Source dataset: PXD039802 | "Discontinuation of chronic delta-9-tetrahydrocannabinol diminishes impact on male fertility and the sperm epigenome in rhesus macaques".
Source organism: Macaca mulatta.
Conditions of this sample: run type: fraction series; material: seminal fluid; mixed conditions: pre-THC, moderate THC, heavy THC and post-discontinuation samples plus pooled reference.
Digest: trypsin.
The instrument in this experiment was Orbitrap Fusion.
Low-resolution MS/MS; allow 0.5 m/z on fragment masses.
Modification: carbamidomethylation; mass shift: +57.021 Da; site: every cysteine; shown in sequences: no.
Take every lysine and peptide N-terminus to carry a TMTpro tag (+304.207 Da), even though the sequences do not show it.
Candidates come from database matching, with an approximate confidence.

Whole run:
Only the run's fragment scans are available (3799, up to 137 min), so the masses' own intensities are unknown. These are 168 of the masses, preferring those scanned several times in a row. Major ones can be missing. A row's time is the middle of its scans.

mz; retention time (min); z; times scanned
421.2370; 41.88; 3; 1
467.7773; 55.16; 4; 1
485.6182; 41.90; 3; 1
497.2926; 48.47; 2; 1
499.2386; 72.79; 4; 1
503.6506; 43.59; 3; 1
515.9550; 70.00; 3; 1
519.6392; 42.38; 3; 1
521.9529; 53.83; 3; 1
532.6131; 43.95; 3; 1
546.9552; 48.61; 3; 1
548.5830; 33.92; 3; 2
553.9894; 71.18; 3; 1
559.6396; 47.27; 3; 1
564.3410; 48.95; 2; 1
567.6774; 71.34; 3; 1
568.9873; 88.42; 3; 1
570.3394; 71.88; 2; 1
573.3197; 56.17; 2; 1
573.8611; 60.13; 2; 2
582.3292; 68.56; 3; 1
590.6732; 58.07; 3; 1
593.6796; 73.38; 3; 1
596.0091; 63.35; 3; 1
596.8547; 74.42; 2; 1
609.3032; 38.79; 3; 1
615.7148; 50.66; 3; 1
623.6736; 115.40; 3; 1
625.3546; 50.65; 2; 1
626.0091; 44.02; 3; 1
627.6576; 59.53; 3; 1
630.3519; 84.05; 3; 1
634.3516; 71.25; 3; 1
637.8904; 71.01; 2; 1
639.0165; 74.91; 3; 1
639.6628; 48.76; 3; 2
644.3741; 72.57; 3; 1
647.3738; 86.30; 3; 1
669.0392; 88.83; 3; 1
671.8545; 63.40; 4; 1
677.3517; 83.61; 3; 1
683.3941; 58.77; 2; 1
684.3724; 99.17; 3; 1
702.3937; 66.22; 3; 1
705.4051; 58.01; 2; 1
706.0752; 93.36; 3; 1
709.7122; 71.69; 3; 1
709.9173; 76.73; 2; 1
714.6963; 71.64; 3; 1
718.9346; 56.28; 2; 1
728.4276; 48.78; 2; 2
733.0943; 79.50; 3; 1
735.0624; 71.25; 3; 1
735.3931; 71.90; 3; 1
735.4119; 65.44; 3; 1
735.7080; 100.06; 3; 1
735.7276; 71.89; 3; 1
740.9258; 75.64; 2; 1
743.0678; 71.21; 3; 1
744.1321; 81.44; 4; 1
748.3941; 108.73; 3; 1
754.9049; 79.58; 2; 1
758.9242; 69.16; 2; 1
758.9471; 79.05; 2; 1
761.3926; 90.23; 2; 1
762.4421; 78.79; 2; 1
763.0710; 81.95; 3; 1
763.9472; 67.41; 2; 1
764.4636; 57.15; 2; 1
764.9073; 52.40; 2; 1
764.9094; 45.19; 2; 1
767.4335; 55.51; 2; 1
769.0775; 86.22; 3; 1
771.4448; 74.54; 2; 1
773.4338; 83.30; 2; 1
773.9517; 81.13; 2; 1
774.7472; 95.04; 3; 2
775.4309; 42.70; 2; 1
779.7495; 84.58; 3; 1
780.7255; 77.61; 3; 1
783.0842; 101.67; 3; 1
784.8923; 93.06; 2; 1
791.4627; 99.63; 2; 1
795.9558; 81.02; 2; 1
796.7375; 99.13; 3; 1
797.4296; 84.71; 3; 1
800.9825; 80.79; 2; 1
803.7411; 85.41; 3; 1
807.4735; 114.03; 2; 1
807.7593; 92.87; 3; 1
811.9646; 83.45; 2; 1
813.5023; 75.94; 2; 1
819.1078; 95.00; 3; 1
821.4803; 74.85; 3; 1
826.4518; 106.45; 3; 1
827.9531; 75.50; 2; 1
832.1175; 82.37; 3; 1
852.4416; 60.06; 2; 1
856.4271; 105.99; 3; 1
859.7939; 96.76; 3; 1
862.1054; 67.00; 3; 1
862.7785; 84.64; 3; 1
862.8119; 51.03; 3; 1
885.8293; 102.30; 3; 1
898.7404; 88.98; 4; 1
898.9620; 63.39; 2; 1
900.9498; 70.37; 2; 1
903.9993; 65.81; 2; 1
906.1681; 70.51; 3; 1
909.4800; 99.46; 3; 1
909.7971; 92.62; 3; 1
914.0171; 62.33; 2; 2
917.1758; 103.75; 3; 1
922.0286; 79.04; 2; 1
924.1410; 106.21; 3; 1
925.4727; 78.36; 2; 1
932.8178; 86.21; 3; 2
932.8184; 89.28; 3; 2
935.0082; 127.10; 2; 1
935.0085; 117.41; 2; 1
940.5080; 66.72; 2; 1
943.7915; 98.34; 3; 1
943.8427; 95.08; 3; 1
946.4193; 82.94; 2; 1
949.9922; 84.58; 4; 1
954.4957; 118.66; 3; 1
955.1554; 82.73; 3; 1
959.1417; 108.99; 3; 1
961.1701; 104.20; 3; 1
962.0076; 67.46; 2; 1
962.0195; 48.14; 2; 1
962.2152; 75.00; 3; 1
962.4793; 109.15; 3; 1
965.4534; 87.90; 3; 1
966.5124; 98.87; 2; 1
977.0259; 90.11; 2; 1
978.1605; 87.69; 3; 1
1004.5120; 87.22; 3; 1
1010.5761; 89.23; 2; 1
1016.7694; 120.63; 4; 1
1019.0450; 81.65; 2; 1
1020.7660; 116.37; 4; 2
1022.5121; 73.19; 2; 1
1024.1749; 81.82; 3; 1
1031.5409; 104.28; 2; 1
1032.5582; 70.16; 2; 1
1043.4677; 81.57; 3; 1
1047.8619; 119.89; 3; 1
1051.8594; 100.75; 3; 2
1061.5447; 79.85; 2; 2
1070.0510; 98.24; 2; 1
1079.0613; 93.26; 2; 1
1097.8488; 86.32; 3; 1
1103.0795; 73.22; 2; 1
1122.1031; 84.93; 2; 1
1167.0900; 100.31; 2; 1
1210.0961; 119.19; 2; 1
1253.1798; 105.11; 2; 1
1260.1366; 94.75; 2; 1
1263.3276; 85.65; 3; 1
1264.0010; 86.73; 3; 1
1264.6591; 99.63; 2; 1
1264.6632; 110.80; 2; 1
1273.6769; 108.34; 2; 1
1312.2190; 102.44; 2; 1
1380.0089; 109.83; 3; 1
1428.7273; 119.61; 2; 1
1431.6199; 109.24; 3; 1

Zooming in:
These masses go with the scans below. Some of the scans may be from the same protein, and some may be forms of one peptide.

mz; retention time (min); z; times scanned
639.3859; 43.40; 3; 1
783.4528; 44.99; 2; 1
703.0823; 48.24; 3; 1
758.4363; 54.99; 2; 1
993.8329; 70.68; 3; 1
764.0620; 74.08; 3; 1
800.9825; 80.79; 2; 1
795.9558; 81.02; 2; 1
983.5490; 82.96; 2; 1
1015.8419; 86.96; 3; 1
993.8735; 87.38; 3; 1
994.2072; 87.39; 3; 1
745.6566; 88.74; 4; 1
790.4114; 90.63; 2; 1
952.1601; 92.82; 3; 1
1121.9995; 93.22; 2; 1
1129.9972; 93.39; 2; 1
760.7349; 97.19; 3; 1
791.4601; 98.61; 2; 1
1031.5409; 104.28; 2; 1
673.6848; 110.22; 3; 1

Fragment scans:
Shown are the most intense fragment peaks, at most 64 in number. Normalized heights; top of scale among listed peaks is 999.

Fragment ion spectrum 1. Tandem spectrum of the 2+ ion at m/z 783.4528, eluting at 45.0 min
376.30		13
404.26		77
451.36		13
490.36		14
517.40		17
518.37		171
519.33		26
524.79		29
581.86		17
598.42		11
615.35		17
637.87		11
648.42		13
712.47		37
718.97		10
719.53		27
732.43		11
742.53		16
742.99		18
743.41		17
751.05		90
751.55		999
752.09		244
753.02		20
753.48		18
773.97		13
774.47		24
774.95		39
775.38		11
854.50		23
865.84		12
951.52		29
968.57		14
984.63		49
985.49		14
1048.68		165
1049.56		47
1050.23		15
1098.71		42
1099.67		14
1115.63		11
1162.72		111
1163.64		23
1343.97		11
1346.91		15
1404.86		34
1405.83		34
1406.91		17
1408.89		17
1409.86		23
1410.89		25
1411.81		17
Candidate sequences:
#1 VNPPAANM(+15.99)K (99%)
From: GLIPR1 like 1 (GLIPR1L1, F7BL97)
Peak labels: b2 (518.37), y7 (1048.68), y8 (1162.72), b1 (404.26), y7 M+1 (1049.56), b8-NH3 (1098.71), y7++ (524.79), b2 M+1 (519.33), prec-H2O++ (774.47), y8 M+1 (1163.64), b8-NH3 M+1 (1099.67), b7 (968.57), y1 (451.36), b8 (1115.63)

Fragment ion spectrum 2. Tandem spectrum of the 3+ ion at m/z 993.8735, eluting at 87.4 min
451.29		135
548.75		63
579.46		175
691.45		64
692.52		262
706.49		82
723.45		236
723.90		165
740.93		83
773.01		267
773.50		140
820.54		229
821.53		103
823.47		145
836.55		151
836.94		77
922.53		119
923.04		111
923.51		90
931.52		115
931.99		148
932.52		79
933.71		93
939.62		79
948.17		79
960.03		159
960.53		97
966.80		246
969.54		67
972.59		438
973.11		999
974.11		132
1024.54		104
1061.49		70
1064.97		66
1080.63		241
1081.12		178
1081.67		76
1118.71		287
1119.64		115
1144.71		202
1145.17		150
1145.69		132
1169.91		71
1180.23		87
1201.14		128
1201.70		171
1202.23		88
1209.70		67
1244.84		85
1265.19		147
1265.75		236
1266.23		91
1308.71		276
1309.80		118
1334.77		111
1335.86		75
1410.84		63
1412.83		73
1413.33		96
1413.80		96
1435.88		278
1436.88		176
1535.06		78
Candidate sequences:
#1 SNTVM(+15.99)NELVHVTSEGAGLQLQK (99%)
From: Lysosomal alpha-glucosidase (GAA, F7AD90)
Peak labels: y6-H2O (972.59), y8 (1118.71), y11 (1435.88), b9 (1308.71), b11++ (773.01), y3 (692.52), b18++ (1080.63), b10++ (723.45), y4 (820.54), b19++ (1144.71), y11 M+1 (1436.88), y2 (579.46), b15++ (960.03), b21++ (1265.19), b12++ (823.47), y1 (451.29), b20++ (1201.14), b14-H2O++ (922.53), b9 M+1 (1309.80), b14++ (931.52), y8 M+1 (1119.64), y10 (1334.77), y4 M+1 (821.53), y5 (933.71), b4 (706.49), a6 (939.62), y12 (1535.06), y13++ (836.94), y10 M+1 (1335.86), b8 (1209.70)

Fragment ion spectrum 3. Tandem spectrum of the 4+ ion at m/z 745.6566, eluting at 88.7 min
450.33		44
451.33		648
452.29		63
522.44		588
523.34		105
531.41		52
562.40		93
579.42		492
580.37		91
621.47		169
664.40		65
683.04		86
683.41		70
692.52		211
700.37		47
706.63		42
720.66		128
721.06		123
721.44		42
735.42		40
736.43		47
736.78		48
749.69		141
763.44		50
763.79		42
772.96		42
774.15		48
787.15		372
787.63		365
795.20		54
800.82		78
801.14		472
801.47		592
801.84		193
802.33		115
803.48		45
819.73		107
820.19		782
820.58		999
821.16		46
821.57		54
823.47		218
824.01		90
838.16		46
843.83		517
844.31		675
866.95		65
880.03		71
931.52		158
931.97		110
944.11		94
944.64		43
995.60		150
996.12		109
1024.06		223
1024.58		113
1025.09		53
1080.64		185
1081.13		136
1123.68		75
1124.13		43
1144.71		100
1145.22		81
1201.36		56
Same neutral mass as scan 2, at another charge. The peaks in common include that scan's b14++, b18++, b19++, b20++, y1, y2, y3 and y4.
Candidate sequences:
#1 SNTVM(+15.99)NELVHVTSEGAGLQLQK (98%)
From: Lysosomal alpha-glucosidase (GAA, F7AD90)
Peak labels: y4 (820.58), y1 (451.33), y2 (579.42), b17++ (1024.06), b12++ (823.47), y3 (692.52), b18++ (1080.64), b14++ (931.52), b16++ (995.60), b19++ (1144.71), y2-NH3 (562.40), y2 M+1 (580.37), b13++ (866.95), y1 M+1 (452.29), b20++ (1201.36), y7++ (531.41), b11++ (772.96)

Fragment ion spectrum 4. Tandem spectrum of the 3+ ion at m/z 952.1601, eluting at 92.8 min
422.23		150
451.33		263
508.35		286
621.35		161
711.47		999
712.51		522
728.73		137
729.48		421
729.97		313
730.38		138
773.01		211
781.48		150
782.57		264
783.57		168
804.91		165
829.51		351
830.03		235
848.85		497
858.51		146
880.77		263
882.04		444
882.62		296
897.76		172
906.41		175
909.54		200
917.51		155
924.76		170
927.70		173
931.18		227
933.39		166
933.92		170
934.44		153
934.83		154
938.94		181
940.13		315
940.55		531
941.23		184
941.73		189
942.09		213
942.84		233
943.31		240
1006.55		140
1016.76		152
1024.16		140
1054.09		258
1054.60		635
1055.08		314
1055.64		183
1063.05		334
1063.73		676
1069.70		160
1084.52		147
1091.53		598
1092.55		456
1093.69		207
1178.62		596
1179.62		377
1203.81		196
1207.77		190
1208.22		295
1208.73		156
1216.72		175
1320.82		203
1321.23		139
Candidate sequences:
#1 EIVMTQSPATLSLSPGETATISCR picked at isotope +1 (30%)
#2 EIVMTQSPATLSLSPGETATLSCR picked at isotope +1 (30%)
Mass alone cannot separate the I and L versions.
From: IGKV3-31*01 (IGKV3-31, A0AA48P8T4), if the peptide is right
Peak labels (first sequence): y10 (1091.53), y11 (1178.62), y10 M+1 (1092.55), b14++ (882.04), y11 M+1 (1179.62), b13-H2O++ (829.51), b12-H2O++ (773.01), b21-H2O++ (1207.77), b21++ (1216.72), y18++ (924.76), y3 (422.23), b6 (1006.55)

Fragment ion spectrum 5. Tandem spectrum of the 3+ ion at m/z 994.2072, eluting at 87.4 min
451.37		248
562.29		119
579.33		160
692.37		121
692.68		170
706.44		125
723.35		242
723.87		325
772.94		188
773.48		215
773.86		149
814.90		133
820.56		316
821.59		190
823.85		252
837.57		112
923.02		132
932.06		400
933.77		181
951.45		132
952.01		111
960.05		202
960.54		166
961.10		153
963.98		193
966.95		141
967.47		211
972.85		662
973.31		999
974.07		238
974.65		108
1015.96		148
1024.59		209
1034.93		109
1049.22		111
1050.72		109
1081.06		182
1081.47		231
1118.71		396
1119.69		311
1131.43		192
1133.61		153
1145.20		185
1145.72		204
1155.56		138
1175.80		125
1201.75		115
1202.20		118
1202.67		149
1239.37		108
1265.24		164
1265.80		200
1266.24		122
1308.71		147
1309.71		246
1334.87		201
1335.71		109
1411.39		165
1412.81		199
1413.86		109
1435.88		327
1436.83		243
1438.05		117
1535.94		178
Candidate sequences:
#1 SNTVM(+15.99)N(+0.98)ELVHVTSEGAGLQLQK (30%)
#2 SN(+0.98)TVM(+15.99)NELVHVTSEGAGLQLQK (10%)
The site of the modification is ambiguous.
From: Lysosomal alpha-glucosidase (GAA, F7AD90), if the peptide is right
Peak labels (first sequence): b14++ (932.06), y8 (1118.71), y11 (1435.88), b10++ (723.87), y4 (820.56), y8 M+1 (1119.69), b12++ (823.85), y1 (451.37), b9 (1309.71), y11 M+1 (1436.83), b11++ (773.48), b17++ (1024.59), y10 (1334.87), b21++ (1265.80), y4 M+1 (821.59), b19++ (1145.20), b18++ (1081.06), y5 or y15-H2O++ (933.77), b15++ (960.54), y2 (579.33), b6-NH3 or b15-H2O++ (951.45), b14-H2O++ (923.02), b4 (706.44), y3 (692.37), b20++ (1201.75), y10 M+1 (1335.71)

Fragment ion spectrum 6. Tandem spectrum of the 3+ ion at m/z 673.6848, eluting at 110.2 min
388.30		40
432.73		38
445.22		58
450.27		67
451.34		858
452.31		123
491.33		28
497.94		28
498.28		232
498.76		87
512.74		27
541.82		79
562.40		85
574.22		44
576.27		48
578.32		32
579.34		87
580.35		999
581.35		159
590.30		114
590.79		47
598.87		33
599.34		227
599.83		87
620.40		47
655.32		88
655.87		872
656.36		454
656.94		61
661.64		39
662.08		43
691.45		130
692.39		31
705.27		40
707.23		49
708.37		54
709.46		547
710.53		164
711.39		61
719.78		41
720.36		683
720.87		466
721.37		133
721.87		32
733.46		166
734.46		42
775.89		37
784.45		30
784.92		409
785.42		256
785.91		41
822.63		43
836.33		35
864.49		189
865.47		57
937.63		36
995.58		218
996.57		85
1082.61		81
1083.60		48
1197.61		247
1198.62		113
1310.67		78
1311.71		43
Candidate sequences:
#1 QM(+15.99)ERAM(+15.99)LENEK (45%)
From: Moesin (MSN, A0A5F8A0A5), if the peptide is right
Peak labels: y2 or b2 (580.35), y8++ (655.87), y1 (451.34), y9++ or b9++ (720.36), b3 (709.46), b10++ (784.92), b3 M+1 (710.53), b3-H2O (691.45), y1 M+1 (452.31), b7-NH3++ or b7-H2O++ (590.30), y2-H2O or b2-H2O (562.40), y8 (1310.67), y8 M+1 (1311.71), b7++ (598.87)

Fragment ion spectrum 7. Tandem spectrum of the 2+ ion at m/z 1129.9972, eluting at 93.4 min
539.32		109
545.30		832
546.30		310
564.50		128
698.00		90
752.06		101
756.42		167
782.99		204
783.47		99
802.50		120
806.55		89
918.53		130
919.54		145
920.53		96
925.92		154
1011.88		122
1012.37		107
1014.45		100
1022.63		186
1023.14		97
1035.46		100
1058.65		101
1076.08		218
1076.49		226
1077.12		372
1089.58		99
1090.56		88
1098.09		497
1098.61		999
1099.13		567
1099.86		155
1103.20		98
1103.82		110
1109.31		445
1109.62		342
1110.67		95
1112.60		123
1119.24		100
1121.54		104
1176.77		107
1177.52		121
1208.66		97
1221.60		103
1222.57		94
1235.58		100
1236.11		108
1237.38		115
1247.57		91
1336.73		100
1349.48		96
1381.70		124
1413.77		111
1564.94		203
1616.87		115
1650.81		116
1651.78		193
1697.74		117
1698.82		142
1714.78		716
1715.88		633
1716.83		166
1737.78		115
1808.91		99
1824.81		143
Candidate sequences:
#1 M(+15.99)SPWSEWSQCDPCLR (85%)
From: Complement component C9 (C9, F7GRY2)
Peak labels: y4 (545.30), b11 (1714.78), b11 M+1 (1715.88), y4 M+1 (546.30), b11-NH3 M+1 (1698.82), b11-NH3 (1697.74), b2 (539.32), y9 (1221.60), y8 (1035.46), y9 M+1 (1222.57)

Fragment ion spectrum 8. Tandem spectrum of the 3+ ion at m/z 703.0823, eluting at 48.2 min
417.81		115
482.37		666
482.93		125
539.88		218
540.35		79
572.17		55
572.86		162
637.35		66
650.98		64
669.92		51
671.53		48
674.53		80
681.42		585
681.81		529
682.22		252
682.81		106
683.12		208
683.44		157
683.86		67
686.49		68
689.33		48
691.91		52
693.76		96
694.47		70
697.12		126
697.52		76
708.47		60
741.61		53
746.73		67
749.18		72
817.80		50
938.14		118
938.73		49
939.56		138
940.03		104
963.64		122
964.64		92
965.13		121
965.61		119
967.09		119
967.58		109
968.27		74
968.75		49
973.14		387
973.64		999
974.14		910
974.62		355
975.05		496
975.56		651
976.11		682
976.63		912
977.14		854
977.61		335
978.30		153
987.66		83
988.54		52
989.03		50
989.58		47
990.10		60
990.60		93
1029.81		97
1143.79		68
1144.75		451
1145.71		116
Candidate sequences:
#1 KYEDEINKR (50%)
From: Keratin, type II cytoskeletal 1 (KRT1, P04264, Homo sapiens) (or a close relative), a common contaminant, if the peptide is right
Peak labels: y5++ (482.37), b4 (1144.75), y6++ (539.88), b4++ (572.86), prec-H2O+++ (697.12), y5 (963.64), b8++ (967.09), b4 M+1 (1145.71), y4++ (417.81), b3 (1029.81), b6++ (693.76), y5 M+1 (964.64), b5++ (637.35)

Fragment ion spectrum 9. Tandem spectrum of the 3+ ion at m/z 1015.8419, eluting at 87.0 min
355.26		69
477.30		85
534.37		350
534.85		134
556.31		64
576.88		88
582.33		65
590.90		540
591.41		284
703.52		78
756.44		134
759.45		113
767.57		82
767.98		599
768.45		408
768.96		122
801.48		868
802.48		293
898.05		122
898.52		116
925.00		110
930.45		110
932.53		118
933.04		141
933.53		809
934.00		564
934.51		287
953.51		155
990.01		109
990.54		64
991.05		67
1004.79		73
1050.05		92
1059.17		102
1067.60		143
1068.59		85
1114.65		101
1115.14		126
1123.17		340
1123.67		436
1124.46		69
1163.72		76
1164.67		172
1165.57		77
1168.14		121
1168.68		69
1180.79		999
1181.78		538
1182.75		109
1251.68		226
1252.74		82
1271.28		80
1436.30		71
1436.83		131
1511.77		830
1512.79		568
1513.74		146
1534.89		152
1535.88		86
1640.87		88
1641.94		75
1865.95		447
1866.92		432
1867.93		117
Candidate sequences:
#1 NHNGLLNLPQEPYSFSEPAQQAMR (99%)
From: Lysosomal alpha-glucosidase (GAA, F7AD90)
Peak labels: b8 (1180.79), y7 (801.48), y13 (1511.77), y16++ (933.53), b11++ (767.98), y13 M+1 (1512.79), b8++ (590.90), b8 M+1 (1181.78), y16 (1865.95), y16 M+1 (1866.92), b7++ (534.37), b17++ (1123.17), y7 M+1 (802.48), y11 (1251.68), y10 (1164.67), b6 (953.51), b11 (1534.89), b7 (1067.60), y13++ (756.44), b13++ (898.05), b14-H2O++ (932.53), y8 (930.45), y17++ (990.01), y14 (1640.87), b11 M+1 (1535.88), b7 M+1 (1068.59), b6++ (477.30), y11 M+1 (1252.74), b20++ (1271.28), b10++ (703.52), y10 M+1 (1165.57), b8-NH3 (1163.72), y14 M+1 (1641.94), b23++ (1436.30), b4-H2O++ (355.26), b2 (556.31)

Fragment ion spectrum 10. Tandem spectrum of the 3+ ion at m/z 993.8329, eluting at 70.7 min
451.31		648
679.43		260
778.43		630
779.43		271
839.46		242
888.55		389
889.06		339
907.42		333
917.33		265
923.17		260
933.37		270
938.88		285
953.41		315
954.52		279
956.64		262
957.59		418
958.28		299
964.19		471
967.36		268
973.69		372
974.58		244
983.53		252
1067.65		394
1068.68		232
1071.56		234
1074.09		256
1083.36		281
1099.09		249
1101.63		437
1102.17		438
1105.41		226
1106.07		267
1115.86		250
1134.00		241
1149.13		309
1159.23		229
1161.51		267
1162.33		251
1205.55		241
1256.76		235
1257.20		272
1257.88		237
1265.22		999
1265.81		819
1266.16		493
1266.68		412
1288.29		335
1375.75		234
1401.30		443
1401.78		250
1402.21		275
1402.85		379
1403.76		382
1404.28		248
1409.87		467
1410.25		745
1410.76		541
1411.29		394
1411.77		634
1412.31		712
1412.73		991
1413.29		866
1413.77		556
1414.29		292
Candidate sequences:
#1 TWADECKFEHNNCLDK (99%)
From: GLIPR1 like 1 (GLIPR1L1, F7BL97)
Peak labels: b15++ (1265.22), y1 (451.31), b4 (778.43), y12++ (1101.63), y6 (1067.65), b9++ (888.55), b5 (907.42), y5 (953.41), b4 M+1 (779.43), y3 (679.43), y4 (839.46), y6 M+1 (1068.68), y13++ (1159.23)

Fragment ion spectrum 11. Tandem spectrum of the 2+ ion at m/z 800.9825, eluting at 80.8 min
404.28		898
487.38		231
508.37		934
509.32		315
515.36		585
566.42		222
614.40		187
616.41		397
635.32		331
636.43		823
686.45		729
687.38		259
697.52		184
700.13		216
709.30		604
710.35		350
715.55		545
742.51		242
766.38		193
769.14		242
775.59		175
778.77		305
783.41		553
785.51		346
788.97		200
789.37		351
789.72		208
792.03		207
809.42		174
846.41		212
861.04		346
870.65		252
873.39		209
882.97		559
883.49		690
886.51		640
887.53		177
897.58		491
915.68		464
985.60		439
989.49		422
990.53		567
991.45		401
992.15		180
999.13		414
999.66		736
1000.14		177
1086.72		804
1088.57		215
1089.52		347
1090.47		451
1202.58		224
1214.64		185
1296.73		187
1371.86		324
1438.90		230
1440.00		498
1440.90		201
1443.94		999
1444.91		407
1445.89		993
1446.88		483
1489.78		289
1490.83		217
Candidate sequences:
#1 PITVTVPVEVSR (85%)
From: Clusterin (CLU, A0A5F7ZJ02)
Peak labels: y10 (1086.72), y6 (686.45), y8 (886.51), b2 (515.36), b4 (715.55), b6 (915.68), y9 (985.60), b3 (616.41), y7 (785.51), y6 M+1 (687.38), a2 (487.38), prec-H2O++ (792.03), b4-H2O (697.52), y8 M+1 (887.53)

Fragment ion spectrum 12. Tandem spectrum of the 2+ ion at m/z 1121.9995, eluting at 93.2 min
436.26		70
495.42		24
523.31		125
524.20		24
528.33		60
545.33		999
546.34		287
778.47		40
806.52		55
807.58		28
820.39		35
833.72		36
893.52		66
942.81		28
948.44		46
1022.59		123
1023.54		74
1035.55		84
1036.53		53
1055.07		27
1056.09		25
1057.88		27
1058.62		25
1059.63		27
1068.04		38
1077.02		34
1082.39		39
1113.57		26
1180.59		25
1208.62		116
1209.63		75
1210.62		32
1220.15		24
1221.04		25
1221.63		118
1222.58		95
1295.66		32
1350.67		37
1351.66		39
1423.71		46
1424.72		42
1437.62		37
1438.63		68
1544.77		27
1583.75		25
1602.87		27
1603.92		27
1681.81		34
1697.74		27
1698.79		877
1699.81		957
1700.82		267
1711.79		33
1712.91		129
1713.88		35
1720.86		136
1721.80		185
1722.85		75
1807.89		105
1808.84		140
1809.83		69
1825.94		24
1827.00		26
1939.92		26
Compared with scan 7, the neutral mass is about 16.00 Da lighter. Recurring here: scan 7's y4, y8 and y9. Shifted by that mass: scan 7's b2 to 523.31, b11 to 1698.79.
Candidate sequences:
#1 MSPWSEWSQCDPCLR (99%)
From: Complement component C9 (C9, F7GRY2)
Peak labels: y4 (545.33), b11 M+1 (1699.81), b11 (1698.79), y4 M+1 (546.34), y14 M+1 (1808.84), y13 (1720.86), b2 (523.31), b6 (1022.59), y9 (1221.63), b7 (1208.62), y14 (1807.89), y9 M+1 (1222.58), y8 (1035.55), b7 M+1 (1209.63), b6 M+1 (1023.54), b1 (436.26), b5 (893.52), y4-NH3 (528.33), b4 (806.52), y8 M+1 (1036.53), y7 (948.44), b9 (1423.71), b9 M+1 (1424.72), a4 (778.47), y10 M+1 (1351.66), y10 (1350.67), y11 (1437.62), y6 (820.39), b11-NH3 (1681.81), b8 (1295.66), b4 M+1 (807.58), b10 (1583.75), b2 M+1 (524.20), a2 (495.42)

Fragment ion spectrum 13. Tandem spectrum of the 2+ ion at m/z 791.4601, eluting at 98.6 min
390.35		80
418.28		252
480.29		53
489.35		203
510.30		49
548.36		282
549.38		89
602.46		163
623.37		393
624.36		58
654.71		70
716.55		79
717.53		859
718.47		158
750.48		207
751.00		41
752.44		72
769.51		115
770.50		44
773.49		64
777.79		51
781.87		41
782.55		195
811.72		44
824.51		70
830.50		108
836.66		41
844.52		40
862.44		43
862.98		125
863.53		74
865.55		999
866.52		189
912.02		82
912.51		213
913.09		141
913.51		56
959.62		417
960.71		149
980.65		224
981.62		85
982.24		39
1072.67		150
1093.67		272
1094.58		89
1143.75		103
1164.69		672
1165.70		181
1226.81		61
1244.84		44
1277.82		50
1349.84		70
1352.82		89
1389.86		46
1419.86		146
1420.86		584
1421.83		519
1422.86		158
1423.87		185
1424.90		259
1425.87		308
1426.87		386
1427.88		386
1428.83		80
Candidate sequences:
#1 LALDLEIATYR (80%)
#2 LALDIEIATYR (20%)
Mass alone cannot separate the I and L versions.
From: Keratin, type II cytoskeletal 1 (KRT1, P04264, Homo sapiens) (or a close relative), a common contaminant
Peak labels (first sequence): y7 (865.55), b4 (717.53), y10 (1164.69), b6 (959.62), y5 (623.37), y9 (1093.67), b1 (418.28), y8 (980.65), b2 (489.35), prec-H2O++ (782.55), y7 M+1 (866.52), y10 M+1 (1165.70), b3 (602.46), b4 M+1 (718.47), b7 (1072.67), b6 M+1 (960.71), b5 (830.50), b8 (1143.75), y9 M+1 (1094.58), y8 M+1 (981.62), a1 (390.35), y6 (752.44), b9-H2O (1226.81), y5 M+1 (624.36), y4 (510.30), b10-H2O (1389.86), b9 (1244.84)

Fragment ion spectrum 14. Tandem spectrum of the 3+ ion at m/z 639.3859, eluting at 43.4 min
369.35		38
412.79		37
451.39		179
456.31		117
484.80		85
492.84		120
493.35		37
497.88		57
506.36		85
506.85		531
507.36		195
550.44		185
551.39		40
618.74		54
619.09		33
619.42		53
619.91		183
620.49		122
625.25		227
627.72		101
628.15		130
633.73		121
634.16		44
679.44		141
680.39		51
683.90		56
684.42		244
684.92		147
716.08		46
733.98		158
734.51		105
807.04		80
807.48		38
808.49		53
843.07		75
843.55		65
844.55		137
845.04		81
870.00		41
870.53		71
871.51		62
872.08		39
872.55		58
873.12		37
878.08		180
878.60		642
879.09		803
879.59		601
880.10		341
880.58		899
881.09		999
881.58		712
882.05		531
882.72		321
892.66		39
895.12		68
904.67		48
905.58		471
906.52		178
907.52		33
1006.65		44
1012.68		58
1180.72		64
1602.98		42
Candidate sequences: no confident match

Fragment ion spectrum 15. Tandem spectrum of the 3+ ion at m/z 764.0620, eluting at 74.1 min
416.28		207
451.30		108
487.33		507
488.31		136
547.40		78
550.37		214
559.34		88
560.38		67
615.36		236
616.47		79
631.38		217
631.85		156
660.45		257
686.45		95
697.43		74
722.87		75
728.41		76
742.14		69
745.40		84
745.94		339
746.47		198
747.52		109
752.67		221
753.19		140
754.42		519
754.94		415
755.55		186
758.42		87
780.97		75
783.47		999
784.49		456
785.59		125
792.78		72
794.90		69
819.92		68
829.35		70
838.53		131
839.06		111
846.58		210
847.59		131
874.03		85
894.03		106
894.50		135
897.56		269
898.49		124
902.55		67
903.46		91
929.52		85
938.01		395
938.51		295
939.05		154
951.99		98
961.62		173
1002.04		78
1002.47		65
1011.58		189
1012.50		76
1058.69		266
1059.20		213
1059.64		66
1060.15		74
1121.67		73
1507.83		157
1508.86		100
Candidate sequences:
#1 EILSVDCSANNPAQAQLR (99%)
From: Clusterin (CLU, A0A5F7ZJ02)
Peak labels: y7 (783.47), b11++ (754.42), y4 (487.33), y7 M+1 (784.49), b15++ (938.01), y8 (897.56), b17++ (1058.69), b3 (660.45), y5 (615.36), b9-H2O++ (631.38), b5 (846.58), y3 (416.28), y9 (1011.58), b6 (961.62), b11 (1507.83), y4 M+1 (488.31), b13++ (838.53), b5 M+1 (847.59), y8 M+1 (898.49), b11 M+1 (1508.86), y6 (686.45), prec-H2O+++ (758.42), b11-H2O++ (745.40), y5 M+1 (616.47), b2 (547.40), b16++ (1002.04), y9 M+1 (1012.50), y13++ (722.87), b10++ (697.43), b7 (1121.67), b13-H2O++ (829.35), b14++ (902.55)

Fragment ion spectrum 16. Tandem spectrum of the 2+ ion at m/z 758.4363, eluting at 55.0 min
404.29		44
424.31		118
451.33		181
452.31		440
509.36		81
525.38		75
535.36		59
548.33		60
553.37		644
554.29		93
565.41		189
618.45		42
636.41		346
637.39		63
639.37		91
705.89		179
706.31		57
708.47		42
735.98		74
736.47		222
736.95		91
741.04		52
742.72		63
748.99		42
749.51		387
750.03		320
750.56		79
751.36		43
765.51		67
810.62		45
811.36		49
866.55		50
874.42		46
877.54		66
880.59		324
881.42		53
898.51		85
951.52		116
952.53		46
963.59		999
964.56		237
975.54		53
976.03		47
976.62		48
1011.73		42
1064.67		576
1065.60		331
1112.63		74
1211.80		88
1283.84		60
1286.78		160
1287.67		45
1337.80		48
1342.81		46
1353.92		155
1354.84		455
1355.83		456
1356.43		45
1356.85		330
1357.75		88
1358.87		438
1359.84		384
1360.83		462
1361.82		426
Candidate sequences:
#1 FTPTEANK (99%)
From: Complement component C9 (C9, F7GRY2)
Peak labels: y6 (963.59), b2 (553.37), y7 (1064.67), b1 (452.31), prec-H2O++ (749.51), y3 (636.41), b5 (880.59), y6 M+1 (964.56), y2 (565.41), y1 (451.33), a1 (424.31), b6 (951.52), b2 M+1 (554.29), a2 (525.38), y4 (765.51), y3 M+1 (637.39), y2-NH3 (548.33), b2-H2O (535.36), b5 M+1 (881.42), y5 (866.55), b6 M+1 (952.53), y3-H2O (618.45)

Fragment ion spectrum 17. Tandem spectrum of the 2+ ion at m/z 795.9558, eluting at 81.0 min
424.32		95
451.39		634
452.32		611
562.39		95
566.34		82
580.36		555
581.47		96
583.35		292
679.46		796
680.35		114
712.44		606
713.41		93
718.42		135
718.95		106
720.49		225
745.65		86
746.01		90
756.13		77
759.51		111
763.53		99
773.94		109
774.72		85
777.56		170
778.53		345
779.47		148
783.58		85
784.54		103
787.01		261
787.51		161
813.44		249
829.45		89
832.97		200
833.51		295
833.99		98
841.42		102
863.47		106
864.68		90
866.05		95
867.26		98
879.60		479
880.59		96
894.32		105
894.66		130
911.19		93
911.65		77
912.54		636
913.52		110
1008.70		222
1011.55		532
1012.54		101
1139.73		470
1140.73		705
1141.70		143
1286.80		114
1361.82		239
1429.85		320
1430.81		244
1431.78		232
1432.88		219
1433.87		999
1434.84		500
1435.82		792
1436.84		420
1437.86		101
Candidate sequences:
#1 FMETVVEK (99%)
From: Clusterin (CLU, A0A5F7ZJ02)
Peak labels: y3 (679.46), b7 (1140.73), b5 (912.54), y1 (451.39), b3 (712.44), y2 (580.36), b6 (1011.55), y5 (879.60), y7 (1139.73), y4 (778.53), b2 (583.35), prec-H2O++ (787.01), b4 (813.44), y6 (1008.70), y4 M+1 (779.47), b7 M+1 (1141.70), y3 M+1 (680.35), b5 M+1 (913.52), b6 M+1 (1012.54), y5 M+1 (880.59), y2 M+1 (581.47), y2-H2O (562.39), a1 (424.32), b3 M+1 (713.41)

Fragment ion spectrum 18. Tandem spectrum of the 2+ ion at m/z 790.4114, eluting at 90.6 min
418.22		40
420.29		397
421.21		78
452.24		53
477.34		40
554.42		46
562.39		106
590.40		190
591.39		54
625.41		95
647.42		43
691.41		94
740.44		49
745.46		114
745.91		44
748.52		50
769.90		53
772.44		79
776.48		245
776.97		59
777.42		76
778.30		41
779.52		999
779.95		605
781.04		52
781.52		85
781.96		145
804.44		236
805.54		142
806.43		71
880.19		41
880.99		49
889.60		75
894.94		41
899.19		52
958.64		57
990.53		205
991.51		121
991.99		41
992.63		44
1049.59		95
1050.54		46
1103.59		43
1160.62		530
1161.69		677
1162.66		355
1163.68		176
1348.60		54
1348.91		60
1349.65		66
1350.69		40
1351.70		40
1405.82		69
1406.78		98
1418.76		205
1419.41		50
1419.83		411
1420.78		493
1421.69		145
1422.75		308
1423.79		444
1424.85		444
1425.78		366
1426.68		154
Candidate sequences:
#1 DGIGEICLWGR (99%)
From: Long-chain-fatty-acid--CoA ligase ACSBG2 (ACSBG2, F6YKP9)
Peak labels: y10 (1160.62), b1 (420.29), b5 (776.48), y6 (804.44), y8 (990.53), b3 (590.40), y6 M+1 (805.54), y8 M+1 (991.51), a3 (562.39), b7 (1049.59), y5 (691.41), prec-H2O++ (781.52), b1 M+1 (421.21), b6 (889.60), b10 (1405.82), b3 M+1 (591.39), b9 (1348.60), a5 (748.52), b7 M+1 (1050.54), b4 (647.42), y9 (1103.59), y3 (418.22), b2 (477.34)

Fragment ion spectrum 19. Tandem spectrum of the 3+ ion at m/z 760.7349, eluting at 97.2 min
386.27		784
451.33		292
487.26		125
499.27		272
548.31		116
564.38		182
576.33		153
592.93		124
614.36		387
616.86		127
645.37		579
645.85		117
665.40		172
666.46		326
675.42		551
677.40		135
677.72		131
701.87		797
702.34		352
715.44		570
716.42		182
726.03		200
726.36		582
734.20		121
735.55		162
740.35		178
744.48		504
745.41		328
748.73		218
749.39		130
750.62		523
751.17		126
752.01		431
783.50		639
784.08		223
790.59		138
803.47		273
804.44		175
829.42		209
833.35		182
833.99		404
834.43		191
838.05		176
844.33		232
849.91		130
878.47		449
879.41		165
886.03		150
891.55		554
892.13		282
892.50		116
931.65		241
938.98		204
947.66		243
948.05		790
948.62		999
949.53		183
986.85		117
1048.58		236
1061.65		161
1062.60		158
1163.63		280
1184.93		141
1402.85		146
Candidate sequences:
#1 GLTVQQWDGLYTDLPNR (99%)
From: Phosphoacetylglucosamine mutase (EGK_15116, G7MPT5)
Peak labels: b10++ (701.87), b14++ (948.05), y3 (386.27), b11++ (783.50), b9++ (645.37), y6 (715.44), b13++ (891.55), b4 or y11++ (675.42), y7 (878.47), b12++ (833.99), y5 (614.36), y10 (1163.63), b5 or y13++ (803.47), y4 (499.27), b6 (931.65), y9 (1048.58), b14-H2O++ (938.98), y6 M+1 (716.42), y7 M+1 (879.41), b3 (576.33), b10 (1402.85), b8++ (616.86), a3 (548.31)

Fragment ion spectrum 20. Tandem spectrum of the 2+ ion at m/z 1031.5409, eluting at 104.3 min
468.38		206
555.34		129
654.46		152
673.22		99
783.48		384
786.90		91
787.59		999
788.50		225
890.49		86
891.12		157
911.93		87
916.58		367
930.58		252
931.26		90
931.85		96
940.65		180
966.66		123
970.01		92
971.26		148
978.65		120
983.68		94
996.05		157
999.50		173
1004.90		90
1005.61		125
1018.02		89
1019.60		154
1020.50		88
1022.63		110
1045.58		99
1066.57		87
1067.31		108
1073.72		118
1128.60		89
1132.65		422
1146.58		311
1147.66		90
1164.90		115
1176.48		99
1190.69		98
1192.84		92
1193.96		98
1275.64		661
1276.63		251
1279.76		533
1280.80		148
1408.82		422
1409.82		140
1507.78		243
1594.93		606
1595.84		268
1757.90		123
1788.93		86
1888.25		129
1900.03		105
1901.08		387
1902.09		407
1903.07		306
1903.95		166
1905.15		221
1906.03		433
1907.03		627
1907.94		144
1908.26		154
Candidate sequences:
#1 YSVEFSEEPFGVIVR (99%)
From: Lysosomal alpha-glucosidase (GAA, F7AD90)
Peak labels: y7 (787.59), b8 (1275.64), y14 (1594.93), y11 (1279.76), y10 (1132.65), y12 (1408.82), b4 (783.48), y8 (916.58), b7 (1146.58), y14 M+1 (1595.84), b5 (930.58), b8 M+1 (1276.63), y13 (1507.78), y7 M+1 (788.50), b1 (468.38), b6-H2O (999.50), b3 (654.46), y11 M+1 (1280.80), y12 M+1 (1409.82), b2 (555.34), prec-H2O++ (1022.63), y9 (1045.58), b7 M+1 (1147.66), b7-H2O (1128.60), b13 (1788.93)

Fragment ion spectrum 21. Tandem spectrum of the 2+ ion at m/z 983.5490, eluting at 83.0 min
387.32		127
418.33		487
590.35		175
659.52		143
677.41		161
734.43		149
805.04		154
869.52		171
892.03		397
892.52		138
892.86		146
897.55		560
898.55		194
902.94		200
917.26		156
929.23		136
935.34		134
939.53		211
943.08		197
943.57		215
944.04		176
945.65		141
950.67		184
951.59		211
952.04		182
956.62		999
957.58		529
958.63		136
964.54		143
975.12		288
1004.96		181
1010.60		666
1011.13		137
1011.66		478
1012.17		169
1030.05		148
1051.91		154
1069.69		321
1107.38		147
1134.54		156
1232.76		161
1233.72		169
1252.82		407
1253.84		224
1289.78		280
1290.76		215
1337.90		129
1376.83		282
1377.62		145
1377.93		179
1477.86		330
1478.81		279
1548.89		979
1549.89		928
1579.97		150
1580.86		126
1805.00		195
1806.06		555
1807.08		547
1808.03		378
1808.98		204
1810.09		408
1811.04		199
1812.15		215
Candidate sequences:
#1 IATSGYLPTQQDVLR (99%)
From: Guanine nucleotide-binding protein subunit alpha (GNA11, F7GZP9)
Peak labels: y8 (956.62), y14 (1548.89), y14 M+1 (1549.89), b7 (1010.60), b6 (897.55), y8 M+1 (957.58), b1 (418.33), y13 (1477.86), y9 (1069.69), y12 (1376.83), y11 (1289.78), y13 M+1 (1478.81), y11 M+1 (1290.76), y8-NH3 (939.53), b6 M+1 (898.55), b3 (590.35), a6 (869.52), y10 (1232.76), b4 (677.41), b12 (1579.97), b5 (734.43), b4-H2O (659.52), y3 (387.32), b12 M+1 (1580.86)

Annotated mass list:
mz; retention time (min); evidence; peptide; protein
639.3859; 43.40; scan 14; no label; -
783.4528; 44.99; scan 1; VNPPAANM(+15.99)K; GLIPR1L1
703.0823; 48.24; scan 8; KYEDEINKR (only a guess); KRT1 of Homo sapiens (or a close relative), a contaminant, if the peptide is right
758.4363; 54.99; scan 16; FTPTEANK; Complement component C9 (F7GRY2)
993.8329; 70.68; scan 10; TWADECKFEHNNCLDK; GLIPR1L1
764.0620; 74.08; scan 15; EILSVDCSANNPAQAQLR; CLU
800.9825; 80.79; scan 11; PITVTVPVEVSR; CLU
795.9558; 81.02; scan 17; FMETVVEK; CLU
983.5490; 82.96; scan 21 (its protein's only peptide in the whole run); IATSGYLPTQQDVLR; GNA11 (rests on one peptide)
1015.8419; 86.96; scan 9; NHNGLLNLPQEPYSFSEPAQQAMR; GAA
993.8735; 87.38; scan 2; SNTVM(+15.99)NELVHVTSEGAGLQLQK; GAA
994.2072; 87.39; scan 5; SNTVM(+15.99)N(+0.98)ELVHVTSEGAGLQLQK (only a guess); GAA, if the peptide is right
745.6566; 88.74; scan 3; SNTVM(+15.99)NELVHVTSEGAGLQLQK; GAA
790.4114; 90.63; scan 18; DGIGEICLWGR; ACSBG2
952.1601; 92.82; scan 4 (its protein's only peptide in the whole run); EIVMTQSPATLSLSPGETATISCR picked at isotope +1 (only a guess); IGKV3-31, if the peptide is right (rests on one peptide)
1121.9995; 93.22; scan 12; MSPWSEWSQCDPCLR; Complement component C9 (F7GRY2)
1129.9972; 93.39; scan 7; M(+15.99)SPWSEWSQCDPCLR; Complement component C9 (F7GRY2)
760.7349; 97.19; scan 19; GLTVQQWDGLYTDLPNR; Phosphoacetylglucosamine mutase (G7MPT5)
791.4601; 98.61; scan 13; LALDLEIATYR (I or L uncertain); KRT1 of Homo sapiens (or a close relative), a contaminant
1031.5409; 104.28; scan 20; YSVEFSEEPFGVIVR; GAA
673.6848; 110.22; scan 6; QM(+15.99)ERAM(+15.99)LENEK (only a guess); MSN, if the peptide is right

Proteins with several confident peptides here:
- Scans 1 and 10: 2 peptides of GLIPR1 like 1 (GLIPR1L1, F7BL97). These scans cover residues 46-54 and 68-83 of its 240 residues.
- Scans 2, 3, 9 and 20: 3 peptides of Lysosomal alpha-glucosidase (GAA, F7AD90). These scans cover residues 209-223, 673-696 and 882-903 of its 952 residues. Scan 5 may belong here too.
- Scans 7, 12 and 16: 2 peptides of Complement component C9 (C9, F7GRY2). These scans cover residues 45-59 and 243-250 of its 561 residues.
- Scans 11, 15 and 17: 3 peptides of Clusterin (CLU, A0A5F7ZJ02). These scans cover residues 347-364, 454-465 and 470-477 of its 489 residues.